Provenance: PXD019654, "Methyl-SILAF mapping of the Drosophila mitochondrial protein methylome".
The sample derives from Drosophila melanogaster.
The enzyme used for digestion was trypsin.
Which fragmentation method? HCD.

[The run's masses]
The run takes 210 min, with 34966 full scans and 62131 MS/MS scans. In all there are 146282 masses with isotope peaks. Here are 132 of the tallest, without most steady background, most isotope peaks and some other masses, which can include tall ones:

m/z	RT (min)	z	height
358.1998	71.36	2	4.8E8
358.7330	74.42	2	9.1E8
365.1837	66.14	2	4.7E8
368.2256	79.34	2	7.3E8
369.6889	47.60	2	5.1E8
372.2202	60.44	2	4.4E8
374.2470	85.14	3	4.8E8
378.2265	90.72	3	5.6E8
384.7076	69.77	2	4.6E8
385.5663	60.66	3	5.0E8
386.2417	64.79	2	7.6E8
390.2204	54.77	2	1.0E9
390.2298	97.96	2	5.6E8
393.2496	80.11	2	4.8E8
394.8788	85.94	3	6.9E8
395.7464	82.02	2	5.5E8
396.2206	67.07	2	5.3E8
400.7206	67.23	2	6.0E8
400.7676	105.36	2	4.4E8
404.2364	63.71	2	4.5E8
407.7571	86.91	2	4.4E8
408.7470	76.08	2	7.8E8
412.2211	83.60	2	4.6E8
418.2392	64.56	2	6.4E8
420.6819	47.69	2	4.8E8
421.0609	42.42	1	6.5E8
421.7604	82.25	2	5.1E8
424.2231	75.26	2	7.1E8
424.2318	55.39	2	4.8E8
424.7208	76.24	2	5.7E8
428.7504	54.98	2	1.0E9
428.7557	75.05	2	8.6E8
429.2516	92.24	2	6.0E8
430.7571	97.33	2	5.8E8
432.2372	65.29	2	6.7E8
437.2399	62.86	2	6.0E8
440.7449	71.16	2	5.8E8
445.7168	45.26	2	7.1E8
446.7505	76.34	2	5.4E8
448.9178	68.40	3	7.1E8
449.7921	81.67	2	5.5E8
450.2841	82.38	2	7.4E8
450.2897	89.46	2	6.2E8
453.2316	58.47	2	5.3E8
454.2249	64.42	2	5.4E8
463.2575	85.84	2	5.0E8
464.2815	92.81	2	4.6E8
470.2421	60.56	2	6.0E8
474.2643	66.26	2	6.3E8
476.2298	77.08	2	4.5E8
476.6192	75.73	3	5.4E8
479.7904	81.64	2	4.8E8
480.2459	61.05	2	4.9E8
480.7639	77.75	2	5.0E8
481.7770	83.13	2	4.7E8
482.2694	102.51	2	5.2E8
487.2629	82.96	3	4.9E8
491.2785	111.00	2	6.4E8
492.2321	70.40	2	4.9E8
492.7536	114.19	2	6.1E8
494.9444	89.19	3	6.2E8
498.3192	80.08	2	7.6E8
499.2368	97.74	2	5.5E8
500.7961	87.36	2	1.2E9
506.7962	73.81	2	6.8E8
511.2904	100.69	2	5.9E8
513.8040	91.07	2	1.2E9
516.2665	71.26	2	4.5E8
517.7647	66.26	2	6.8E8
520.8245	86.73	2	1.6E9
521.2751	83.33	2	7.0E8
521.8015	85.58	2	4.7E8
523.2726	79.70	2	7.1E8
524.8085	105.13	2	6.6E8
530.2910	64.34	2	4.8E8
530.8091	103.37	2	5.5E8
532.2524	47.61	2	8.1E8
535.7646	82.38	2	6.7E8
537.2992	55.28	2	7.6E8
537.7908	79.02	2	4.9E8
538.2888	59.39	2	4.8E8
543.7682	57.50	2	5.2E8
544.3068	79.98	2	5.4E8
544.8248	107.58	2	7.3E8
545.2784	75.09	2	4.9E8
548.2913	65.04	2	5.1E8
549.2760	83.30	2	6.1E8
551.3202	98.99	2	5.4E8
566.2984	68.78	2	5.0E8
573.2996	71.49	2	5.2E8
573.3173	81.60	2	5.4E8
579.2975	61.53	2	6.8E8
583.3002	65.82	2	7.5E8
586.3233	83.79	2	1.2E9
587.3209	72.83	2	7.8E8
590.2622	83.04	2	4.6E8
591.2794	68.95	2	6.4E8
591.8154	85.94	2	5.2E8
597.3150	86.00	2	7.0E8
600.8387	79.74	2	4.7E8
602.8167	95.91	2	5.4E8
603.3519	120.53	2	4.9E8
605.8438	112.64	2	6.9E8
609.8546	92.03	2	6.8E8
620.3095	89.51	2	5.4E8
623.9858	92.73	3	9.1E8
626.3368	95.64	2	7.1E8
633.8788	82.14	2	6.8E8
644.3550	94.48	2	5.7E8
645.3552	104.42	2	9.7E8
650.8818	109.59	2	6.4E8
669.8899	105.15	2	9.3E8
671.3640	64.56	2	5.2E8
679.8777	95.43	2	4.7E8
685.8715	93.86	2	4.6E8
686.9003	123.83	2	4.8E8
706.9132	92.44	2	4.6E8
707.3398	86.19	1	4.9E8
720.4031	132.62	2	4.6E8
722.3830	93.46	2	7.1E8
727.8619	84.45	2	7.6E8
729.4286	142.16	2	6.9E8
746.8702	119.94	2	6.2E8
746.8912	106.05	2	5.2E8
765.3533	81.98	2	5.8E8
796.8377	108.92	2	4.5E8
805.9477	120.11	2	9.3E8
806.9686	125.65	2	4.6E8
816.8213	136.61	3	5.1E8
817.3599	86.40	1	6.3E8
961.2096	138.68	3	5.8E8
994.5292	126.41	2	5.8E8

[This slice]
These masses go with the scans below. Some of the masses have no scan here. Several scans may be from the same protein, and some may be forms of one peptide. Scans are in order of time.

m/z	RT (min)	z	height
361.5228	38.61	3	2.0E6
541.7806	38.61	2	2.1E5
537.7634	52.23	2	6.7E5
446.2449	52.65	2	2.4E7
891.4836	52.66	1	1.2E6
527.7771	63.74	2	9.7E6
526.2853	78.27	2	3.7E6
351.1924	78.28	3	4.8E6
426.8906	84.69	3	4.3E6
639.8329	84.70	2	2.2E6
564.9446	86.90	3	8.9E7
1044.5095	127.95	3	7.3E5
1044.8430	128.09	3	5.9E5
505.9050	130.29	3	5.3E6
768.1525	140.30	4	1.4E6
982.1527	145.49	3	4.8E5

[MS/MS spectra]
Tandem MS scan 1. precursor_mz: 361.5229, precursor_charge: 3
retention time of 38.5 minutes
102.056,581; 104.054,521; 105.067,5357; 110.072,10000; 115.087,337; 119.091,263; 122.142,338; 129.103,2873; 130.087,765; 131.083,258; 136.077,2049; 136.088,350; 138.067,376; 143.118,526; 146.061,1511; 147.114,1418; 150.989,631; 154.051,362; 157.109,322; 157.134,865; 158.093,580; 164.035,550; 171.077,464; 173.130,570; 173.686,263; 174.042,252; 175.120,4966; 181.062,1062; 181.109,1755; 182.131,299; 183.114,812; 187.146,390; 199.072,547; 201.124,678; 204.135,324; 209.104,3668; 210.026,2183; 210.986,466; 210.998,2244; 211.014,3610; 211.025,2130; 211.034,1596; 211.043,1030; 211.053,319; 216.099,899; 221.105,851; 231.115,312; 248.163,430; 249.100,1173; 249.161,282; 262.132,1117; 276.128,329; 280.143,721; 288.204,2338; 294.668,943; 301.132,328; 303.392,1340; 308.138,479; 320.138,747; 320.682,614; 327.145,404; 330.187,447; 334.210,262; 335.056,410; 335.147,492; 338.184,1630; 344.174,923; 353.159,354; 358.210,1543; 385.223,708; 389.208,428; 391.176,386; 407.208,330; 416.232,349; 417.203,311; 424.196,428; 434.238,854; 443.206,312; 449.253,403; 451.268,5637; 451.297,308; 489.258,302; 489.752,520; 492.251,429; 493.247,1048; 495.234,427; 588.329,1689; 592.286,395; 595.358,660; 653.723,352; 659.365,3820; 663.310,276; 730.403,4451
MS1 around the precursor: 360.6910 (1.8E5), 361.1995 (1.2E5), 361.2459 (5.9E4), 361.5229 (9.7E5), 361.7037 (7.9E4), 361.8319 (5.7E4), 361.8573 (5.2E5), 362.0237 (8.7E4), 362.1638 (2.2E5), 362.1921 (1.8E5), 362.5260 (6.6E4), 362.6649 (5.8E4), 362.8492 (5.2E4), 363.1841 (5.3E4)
Peptide: SQHAAHYIR
Confidence: 99%
Annotation:
| m/z | ion |
|---|---|
| 110.07 | H immonium |
| 136.08 | Y immonium |
| 157.11 | y_1-H2O |
| 158.09 | y_1-NH3 |
| 175.12 | y_1 |
| 181.11 | int(HA-CO) |
| 199.07 | b_2-NH3 |
| 209.10 | int(HA) |
| 216.10 | b_2 |
| 280.14 | int(HAA) |
| 288.20 | y_2 |
| 294.67 | y_4^2 |
| 301.13 | int(HY) |
| 308.14 | b_6-NH3^2 |
| 330.19 | y_5^2 |
| 335.15 | b_3-H2O |
| 353.16 | b_3 |
| 417.20 | int(HAAH) |
| 424.20 | b_4 |
| 434.24 | y_7^2 |
| 443.21 | int(AAHY) |
| 451.27 | y_3 |
| 489.75 | y_8-NH3^2 |
| 495.23 | b_5 |
| 588.33 | y_4 |
| 659.37 | y_5 |
| 730.40 | y_6 |

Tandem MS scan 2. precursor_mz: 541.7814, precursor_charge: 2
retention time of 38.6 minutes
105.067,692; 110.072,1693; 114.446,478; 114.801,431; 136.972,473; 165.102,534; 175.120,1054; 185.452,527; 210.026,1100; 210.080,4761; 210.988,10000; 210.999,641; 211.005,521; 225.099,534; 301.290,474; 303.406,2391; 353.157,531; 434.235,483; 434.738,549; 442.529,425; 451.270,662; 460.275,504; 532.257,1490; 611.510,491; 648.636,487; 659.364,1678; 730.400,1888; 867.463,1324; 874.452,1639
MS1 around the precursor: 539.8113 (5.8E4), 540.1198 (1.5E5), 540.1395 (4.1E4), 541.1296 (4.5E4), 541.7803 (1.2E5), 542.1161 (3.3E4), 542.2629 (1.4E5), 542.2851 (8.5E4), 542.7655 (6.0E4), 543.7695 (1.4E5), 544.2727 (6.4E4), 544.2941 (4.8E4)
The same neutral mass as scan 1, in a different charge state and at about the same time. Shared peaks include that scan's b_3, y_1, y_3, y_5, y_6 and y_7^2.
Peptide: SQHAAHYIR
Confidence: 99%
Annotation:
| m/z | ion |
|---|---|
| 110.07 | H immonium |
| 175.12 | y_1 |
| 353.16 | b_3 |
| 434.24 | y_7^2 |
| 451.27 | y_3 |
| 659.36 | y_5 |
| 730.40 | y_6 |
| 867.46 | y_7 |

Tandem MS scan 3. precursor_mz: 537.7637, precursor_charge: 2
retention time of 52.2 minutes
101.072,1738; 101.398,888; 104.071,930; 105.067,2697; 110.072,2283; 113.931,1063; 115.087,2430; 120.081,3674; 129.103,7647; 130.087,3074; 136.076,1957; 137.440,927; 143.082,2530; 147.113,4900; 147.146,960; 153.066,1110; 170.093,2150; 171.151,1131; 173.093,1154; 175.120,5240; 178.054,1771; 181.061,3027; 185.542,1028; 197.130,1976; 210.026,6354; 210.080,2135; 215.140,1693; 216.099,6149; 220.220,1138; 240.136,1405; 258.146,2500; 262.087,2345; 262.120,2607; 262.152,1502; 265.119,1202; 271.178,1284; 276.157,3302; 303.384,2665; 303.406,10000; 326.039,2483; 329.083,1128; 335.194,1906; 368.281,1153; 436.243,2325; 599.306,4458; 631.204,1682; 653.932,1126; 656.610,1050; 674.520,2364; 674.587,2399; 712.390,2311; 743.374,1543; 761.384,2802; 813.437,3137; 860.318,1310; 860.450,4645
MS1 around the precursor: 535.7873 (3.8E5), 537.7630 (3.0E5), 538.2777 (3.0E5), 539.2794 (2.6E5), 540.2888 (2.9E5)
Peptide: NM(ox)TLYTSTK
Confidence: 99%
Annotation:
| m/z | ion |
|---|---|
| 129.10 | y_1-H2O |
| 130.09 | y_1-NH3 |
| 136.08 | Y immonium |
| 147.11 | y_1 |
| 262.09 | b_2 |
| 335.19 | y_3 |
| 436.24 | y_4 |
| 599.31 | y_5 |
| 712.39 | y_6 |
| 813.44 | y_7 |

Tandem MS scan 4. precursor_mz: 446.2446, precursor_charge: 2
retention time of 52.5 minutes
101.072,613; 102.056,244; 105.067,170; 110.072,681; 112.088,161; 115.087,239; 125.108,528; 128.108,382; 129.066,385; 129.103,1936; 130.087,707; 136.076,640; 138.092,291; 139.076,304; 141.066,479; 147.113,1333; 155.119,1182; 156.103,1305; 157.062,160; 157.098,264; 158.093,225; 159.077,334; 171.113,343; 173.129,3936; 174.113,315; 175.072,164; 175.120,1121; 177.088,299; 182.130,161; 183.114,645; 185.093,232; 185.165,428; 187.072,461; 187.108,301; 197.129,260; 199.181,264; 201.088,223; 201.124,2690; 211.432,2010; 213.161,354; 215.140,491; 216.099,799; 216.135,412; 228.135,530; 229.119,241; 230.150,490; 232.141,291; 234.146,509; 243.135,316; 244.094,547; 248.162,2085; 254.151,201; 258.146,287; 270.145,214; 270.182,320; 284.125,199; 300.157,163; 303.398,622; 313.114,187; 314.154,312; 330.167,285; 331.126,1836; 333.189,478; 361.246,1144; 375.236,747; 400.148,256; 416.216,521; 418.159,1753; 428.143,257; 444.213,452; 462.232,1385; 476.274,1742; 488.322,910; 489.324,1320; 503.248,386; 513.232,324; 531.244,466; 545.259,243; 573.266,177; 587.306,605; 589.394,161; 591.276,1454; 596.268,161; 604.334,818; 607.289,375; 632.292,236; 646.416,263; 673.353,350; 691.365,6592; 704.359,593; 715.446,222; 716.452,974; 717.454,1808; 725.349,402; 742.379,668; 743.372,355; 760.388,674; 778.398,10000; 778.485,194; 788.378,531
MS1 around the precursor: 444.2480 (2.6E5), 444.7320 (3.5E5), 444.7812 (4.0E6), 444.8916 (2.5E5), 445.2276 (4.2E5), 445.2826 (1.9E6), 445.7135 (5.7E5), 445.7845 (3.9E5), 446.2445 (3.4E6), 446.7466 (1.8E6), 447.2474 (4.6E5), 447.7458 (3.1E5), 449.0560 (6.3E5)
Peptide: LSSQDITK
Confidence: 99%
Annotation:
| m/z | ion |
|---|---|
| 101.07 | Q immonium |
| 129.10 | y_1-H2O |
| 130.09 | y_1-NH3 |
| 147.11 | y_1 |
| 157.06 | int(SS-H2O) |
| 173.13 | a_2 |
| 175.07 | int(SS) |
| 183.11 | b_2-H2O |
| 197.13 | int(IT-H2O) |
| 201.12 | b_2 |
| 215.14 | int(IT) |
| 216.10 | int(SQ) |
| 229.12 | int(DI) |
| 230.15 | y_2-H2O |
| 244.09 | int(QD) |
| 248.16 | y_2 |
| 270.15 | b_3-H2O |
| 313.11 | int(SQD-H2O) |
| 330.17 | int(DIT) |
| 331.13 | int(SQD) |
| 361.25 | y_3 |
| 416.22 | b_4 |
| 418.16 | int(SSQD) |
| 444.21 | int(SQDI) |
| 476.27 | y_4 |
| 503.25 | a_5 |
| 513.23 | b_5-H2O |
| 531.24 | b_5 |
| 587.31 | y_5-NH3 |
| 604.33 | y_5 |
| 673.35 | y_6-H2O |
| 691.37 | y_6 |
| 760.39 | y_7-H2O |
| 778.40 | y_7 |

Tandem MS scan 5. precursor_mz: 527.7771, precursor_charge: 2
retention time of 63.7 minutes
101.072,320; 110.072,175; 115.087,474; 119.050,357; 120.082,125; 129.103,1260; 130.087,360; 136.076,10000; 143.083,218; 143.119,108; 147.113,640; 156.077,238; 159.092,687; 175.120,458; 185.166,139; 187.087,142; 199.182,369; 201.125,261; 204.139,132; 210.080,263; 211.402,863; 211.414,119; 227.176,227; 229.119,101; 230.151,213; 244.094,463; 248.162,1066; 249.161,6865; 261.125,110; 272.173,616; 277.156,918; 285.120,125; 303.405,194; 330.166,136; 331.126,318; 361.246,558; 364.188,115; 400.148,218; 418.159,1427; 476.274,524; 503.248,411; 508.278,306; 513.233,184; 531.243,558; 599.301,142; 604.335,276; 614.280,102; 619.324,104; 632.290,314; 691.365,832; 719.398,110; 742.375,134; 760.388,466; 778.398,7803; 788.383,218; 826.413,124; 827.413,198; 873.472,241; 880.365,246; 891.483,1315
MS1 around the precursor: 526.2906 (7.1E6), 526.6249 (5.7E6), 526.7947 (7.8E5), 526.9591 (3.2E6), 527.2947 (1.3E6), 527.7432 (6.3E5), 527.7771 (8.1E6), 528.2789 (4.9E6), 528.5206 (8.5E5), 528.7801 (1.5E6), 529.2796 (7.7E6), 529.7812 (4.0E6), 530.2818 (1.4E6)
Against scan 4, this peptide measures about 163.07 Da heavier. Recurring here: scan 4's y_1, y_2, y_3, y_4, y_5, y_6 and y_7. Moved by the same mass: scan 4's b_2 to 364.19 (b_3 here).
Peptide: YLSSQDITK
Confidence: 99%
Annotation:
| m/z | ion |
|---|---|
| 101.07 | Q immonium |
| 129.10 | y_1-H2O |
| 130.09 | y_1-NH3 |
| 136.08 | Y immonium |
| 147.11 | y_1 |
| 201.13 | int(LS) |
| 229.12 | int(DI) |
| 230.15 | y_2-H2O |
| 244.09 | int(QD) |
| 248.16 | y_2 |
| 249.16 | a_2 |
| 277.16 | b_2 |
| 330.17 | int(DIT) |
| 331.13 | int(SQD) |
| 361.25 | y_3 |
| 364.19 | b_3 |
| 418.16 | int(SSQD) |
| 476.27 | y_4 |
| 604.34 | y_5 |
| 691.37 | y_6 |
| 760.39 | y_7-H2O |
| 778.40 | y_7 |
| 873.47 | y_8-H2O |
| 891.48 | y_8 |

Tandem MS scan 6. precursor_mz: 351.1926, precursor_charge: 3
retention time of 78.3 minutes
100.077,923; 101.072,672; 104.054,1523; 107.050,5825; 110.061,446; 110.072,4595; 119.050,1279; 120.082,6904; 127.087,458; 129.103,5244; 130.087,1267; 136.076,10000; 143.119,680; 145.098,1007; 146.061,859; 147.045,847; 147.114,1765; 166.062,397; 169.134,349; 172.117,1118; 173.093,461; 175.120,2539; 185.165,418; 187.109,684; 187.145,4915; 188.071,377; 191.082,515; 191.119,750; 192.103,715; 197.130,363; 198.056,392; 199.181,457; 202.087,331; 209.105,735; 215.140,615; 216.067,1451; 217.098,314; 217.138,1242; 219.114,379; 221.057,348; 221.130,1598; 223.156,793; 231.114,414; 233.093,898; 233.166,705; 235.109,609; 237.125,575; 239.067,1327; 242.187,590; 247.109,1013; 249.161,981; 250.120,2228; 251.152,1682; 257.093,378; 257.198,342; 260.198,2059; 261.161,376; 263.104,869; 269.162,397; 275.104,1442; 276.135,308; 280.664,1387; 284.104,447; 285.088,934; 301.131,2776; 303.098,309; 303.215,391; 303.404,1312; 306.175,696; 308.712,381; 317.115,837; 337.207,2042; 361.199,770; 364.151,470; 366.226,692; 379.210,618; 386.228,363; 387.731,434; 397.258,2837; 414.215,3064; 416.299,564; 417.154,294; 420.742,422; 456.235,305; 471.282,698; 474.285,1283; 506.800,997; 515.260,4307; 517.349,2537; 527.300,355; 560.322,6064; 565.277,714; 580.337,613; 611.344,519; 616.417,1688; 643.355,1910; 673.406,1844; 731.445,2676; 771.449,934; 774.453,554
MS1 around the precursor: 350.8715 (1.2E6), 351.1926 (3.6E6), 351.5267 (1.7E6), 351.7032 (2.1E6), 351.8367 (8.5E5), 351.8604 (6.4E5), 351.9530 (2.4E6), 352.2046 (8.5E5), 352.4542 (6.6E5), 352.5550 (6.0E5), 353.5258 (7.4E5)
Peptide: NYTLYHLK
Confidence: 99%
Annotation:
| m/z | ion |
|---|---|
| 110.07 | H immonium |
| 129.10 | y_1-H2O |
| 130.09 | y_1-NH3 |
| 136.08 | Y immonium |
| 147.11 | y_1 |
| 242.19 | y_2-H2O |
| 250.12 | a_2 |
| 260.20 | y_2 |
| 280.66 | y_4^2 |
| 337.21 | y_5^2 |
| 387.73 | y_6^2 |
| 397.26 | y_3 |
| 414.22 | int(LYH) |
| 515.26 | int(TLYH) |
| 527.30 | int(LYHL) |
| 560.32 | y_4 |
| 673.41 | y_5 |
| 774.45 | y_6 |
Probably co-isolated: ATFDVTLKR [z=3] - b_2 173.09, y_1 175.12, y_2 303.22, y_3 416.30, y_4 517.35, y_5 616.42, y_6 731.45

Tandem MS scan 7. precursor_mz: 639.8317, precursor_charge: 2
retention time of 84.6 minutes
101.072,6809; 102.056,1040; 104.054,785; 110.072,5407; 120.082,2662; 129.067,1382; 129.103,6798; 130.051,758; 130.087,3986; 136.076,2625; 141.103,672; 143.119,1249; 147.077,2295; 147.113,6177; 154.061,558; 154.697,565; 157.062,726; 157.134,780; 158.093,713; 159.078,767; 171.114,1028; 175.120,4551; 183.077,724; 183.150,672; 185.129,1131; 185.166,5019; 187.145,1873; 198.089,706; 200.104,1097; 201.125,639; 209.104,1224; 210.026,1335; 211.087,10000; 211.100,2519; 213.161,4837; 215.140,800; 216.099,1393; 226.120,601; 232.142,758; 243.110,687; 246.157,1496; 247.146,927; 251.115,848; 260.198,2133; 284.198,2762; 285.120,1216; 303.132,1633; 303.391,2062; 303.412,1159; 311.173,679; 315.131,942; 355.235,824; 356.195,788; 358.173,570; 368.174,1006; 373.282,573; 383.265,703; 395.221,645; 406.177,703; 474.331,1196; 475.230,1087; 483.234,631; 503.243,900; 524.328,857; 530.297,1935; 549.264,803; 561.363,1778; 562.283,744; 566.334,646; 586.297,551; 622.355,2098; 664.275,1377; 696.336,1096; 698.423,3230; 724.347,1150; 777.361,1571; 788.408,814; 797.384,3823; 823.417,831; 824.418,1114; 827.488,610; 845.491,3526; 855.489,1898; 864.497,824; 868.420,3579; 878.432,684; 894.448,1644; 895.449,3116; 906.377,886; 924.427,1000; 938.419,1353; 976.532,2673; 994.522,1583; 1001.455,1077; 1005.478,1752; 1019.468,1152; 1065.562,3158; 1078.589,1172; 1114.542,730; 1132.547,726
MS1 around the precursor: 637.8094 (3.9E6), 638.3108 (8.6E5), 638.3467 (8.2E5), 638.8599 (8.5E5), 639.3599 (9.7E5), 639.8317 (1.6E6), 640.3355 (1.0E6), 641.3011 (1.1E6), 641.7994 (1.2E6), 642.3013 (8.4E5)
Peptide: SSQMFHSTLLK
Confidence: 99%
Annotation:
| m/z | ion |
|---|---|
| 101.07 | Q immonium |
| 104.05 | M immonium |
| 110.07 | H immonium |
| 120.08 | F immonium |
| 129.10 | y_1-H2O |
| 130.09 | y_1-NH3 |
| 147.08 | a_2 |
| 147.11 | y_1 |
| 157.06 | b_2-H2O |
| 260.20 | y_2 |
| 285.12 | b_3-H2O |
| 303.13 | b_3 |
| 373.28 | y_3 |
| 474.33 | y_4 |
| 561.36 | y_5 |
| 698.42 | y_6 |
| 827.49 | y_7-H2O |
| 845.49 | y_7 |
| 906.38 | b_8 |
| 976.53 | y_8 |
| 1001.46 | b_9-H2O |
| 1019.47 | b_9 |
| 1114.54 | b_10-H2O |
| 1132.55 | b_10 |
Probably co-isolated: VLAVAVYNHYK [z=2] - b_2 213.16, b_3 284.20, b_4 383.27, y_5 724.35, y_6 823.42, y_7 894.45

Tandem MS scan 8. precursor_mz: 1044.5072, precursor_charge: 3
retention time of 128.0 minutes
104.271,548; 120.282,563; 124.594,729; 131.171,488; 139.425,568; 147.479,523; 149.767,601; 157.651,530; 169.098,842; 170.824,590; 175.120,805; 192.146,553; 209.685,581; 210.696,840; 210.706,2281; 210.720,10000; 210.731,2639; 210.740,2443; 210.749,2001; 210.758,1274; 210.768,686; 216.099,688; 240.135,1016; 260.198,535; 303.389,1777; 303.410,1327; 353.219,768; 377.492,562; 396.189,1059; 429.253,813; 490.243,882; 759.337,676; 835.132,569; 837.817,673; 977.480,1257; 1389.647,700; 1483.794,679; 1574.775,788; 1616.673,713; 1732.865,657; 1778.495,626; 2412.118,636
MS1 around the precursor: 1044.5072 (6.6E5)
Peptide: APALFFVSDNDPIGPPSSNQSVREDWER with an M+1 precursor
Confidence: 60%
Annotation:
| m/z | ion |
|---|---|
| 169.10 | b_2 |
| 175.12 | y_1 |
| 240.14 | b_3 |
| 353.22 | b_4 |
| 490.24 | y_3 |
| 977.48 | y_17^2 |
| 1389.65 | y_24^2 |

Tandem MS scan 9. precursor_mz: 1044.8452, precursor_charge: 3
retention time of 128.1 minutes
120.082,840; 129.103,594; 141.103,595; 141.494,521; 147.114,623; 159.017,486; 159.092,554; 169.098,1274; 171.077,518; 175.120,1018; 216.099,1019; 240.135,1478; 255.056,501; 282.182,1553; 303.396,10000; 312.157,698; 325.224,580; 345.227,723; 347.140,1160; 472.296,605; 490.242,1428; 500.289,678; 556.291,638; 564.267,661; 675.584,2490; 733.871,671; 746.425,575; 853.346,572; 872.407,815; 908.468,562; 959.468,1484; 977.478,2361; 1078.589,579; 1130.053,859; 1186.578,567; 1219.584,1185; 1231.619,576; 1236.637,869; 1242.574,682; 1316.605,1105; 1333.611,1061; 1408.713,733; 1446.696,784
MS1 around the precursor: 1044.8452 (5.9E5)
Peptide: APALFFVSDNDPIGPPSSNQSVREDWER with an M+2 precursor
Confidence: 85%
Annotation:
| m/z | ion |
|---|---|
| 120.08 | F immonium |
| 141.10 | a_2 |
| 159.09 | W immonium |
| 169.10 | b_2 |
| 175.12 | y_1 |
| 240.14 | b_3 |
| 282.18 | int(PAL) |
| 472.30 | a_5 |
| 490.24 | y_3 |
| 500.29 | b_5 |
| 746.43 | b_7 |
| 872.41 | y_15^2 |
| 977.48 | y_17^2 |
| 1242.57 | y_22^2 |

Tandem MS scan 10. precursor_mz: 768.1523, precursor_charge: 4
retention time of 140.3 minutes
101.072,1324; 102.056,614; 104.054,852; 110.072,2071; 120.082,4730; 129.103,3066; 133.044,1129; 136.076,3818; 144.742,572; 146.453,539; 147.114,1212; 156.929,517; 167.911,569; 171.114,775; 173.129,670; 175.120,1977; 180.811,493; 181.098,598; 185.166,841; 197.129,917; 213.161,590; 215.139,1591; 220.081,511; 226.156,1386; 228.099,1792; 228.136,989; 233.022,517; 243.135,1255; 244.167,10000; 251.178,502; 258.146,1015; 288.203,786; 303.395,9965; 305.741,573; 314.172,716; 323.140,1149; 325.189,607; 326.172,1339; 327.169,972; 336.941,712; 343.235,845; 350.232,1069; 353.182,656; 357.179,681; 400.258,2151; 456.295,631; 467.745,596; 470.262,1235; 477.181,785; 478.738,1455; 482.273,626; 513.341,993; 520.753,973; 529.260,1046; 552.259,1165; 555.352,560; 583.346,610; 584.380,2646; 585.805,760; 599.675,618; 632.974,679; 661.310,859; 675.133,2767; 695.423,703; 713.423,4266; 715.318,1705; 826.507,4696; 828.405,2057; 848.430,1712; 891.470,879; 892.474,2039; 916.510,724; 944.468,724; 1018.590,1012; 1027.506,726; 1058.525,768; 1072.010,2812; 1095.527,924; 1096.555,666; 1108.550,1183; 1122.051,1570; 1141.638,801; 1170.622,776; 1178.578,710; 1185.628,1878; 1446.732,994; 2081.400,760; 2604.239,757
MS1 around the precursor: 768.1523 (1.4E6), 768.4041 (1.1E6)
Peptide: HREEYLQTLFQHLETC(cam)GVLEAIGVPK with an M+2 precursor
Confidence: 98%
Annotation:
| m/z | ion |
|---|---|
| 101.07 | Q immonium |
| 102.06 | E immonium |
| 110.07 | H immonium |
| 120.08 | F immonium |
| 129.10 | y_1-H2O |
| 133.04 | C(cam) immonium |
| 136.08 | Y immonium |
| 147.11 | y_1 |
| 171.11 | int(IG) |
| 185.17 | int(VL-CO) |
| 197.13 | int(VP) |
| 213.16 | int(VL) |
| 215.14 | int(TL) |
| 226.16 | y_2-H2O |
| 243.14 | int(LE) |
| 244.17 | y_2 |
| 314.17 | int(LEA) |
| 343.24 | y_3 |
| 400.26 | y_4 |
| 478.74 | b_7^2 |
| 513.34 | y_5 |
| 529.26 | b_8^2 |
| 552.26 | b_4 |
| 584.38 | y_6 |
| 585.81 | b_9^2 |
| 713.42 | y_7 |
| 715.32 | b_5 |
| 826.51 | y_8 |
| 828.41 | b_6 |
| 848.43 | b_13^2 |
| 1072.01 | b_17^2 |

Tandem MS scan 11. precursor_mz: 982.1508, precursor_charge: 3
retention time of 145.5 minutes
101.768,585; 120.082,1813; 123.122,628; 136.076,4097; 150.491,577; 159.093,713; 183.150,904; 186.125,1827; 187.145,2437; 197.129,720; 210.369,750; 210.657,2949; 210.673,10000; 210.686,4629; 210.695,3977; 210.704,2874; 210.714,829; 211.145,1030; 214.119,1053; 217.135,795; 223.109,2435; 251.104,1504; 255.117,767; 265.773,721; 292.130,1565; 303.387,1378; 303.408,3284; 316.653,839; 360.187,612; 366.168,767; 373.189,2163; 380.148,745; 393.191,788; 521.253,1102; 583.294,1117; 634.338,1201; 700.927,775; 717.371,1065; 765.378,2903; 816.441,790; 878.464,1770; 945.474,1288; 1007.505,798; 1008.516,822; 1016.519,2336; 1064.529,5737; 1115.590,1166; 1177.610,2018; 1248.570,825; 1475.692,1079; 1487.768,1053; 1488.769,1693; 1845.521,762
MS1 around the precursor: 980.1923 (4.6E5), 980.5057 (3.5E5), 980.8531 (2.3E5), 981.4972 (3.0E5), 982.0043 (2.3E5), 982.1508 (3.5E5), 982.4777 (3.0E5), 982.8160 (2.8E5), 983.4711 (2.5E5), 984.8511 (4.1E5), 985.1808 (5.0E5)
Peptide: SYEPIVMHGFSVGAYQLGEIMLQMSR with an M+1 precursor
Confidence: 90%
Annotation:
| m/z | ion |
|---|---|
| 120.08 | F immonium |
| 136.08 | Y immonium |
| 223.11 | a_2 |
| 251.10 | b_2 |
| 292.13 | int(GFS) |
| 380.15 | b_3 |
| 393.19 | y_3 |
| 521.25 | y_4 |
| 634.34 | y_5 |
| 765.38 | y_6 |
| 878.46 | y_7 |
| 1007.51 | y_8 |
| 1008.52 | y_8 M+1 |
| 1064.53 | y_9 |
| 1177.61 | y_10 |
| 1248.57 | b_11 |

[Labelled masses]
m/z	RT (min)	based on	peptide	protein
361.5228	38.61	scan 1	SQHAAHYIR	LD15586p (Q7K274)
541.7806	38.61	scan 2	SQHAAHYIR	LD15586p (Q7K274)
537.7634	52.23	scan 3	NM(ox)TLYTSTK	LD15586p (Q7K274)
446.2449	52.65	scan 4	LSSQDITK	LD15586p (Q7K274)
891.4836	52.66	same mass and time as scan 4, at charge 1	LSSQDITK	LD15586p (Q7K274)
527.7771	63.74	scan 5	YLSSQDITK	LD15586p (Q7K274)
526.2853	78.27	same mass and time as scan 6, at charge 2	NYTLYHLK	LD15586p (Q7K274)
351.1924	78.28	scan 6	NYTLYHLK	LD15586p (Q7K274)
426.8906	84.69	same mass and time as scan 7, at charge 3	SSQMFHSTLLK	LD15586p (Q7K274)
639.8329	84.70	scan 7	SSQMFHSTLLK	LD15586p (Q7K274)
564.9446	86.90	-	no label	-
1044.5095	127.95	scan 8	APALFFVSDNDPIGPPSSNQSVREDWER with an M+1 precursor (uncertain)	LD15586p (Q7K274), if the peptide is right
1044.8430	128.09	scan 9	APALFFVSDNDPIGPPSSNQSVREDWER with an M+2 precursor	LD15586p (Q7K274)
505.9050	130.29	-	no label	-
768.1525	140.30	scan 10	HREEYLQTLFQHLETC(cam)GVLEAIGVPK with an M+2 precursor	LD15586p (Q7K274)
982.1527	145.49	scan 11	SYEPIVMHGFSVGAYQLGEIMLQMSR with an M+1 precursor	LD15586p (Q7K274)

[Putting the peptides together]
- Scans 1, 2, 3, 4, 5, 6, 7, 9, 10 and 11: 9 peptides of LD15586p (l(2)k09913, Q7K274). These scans cover residues 110-127, 208-233, 280-287, 300-338 and 351-385 of its 389 residues. Scan 8 may belong here too.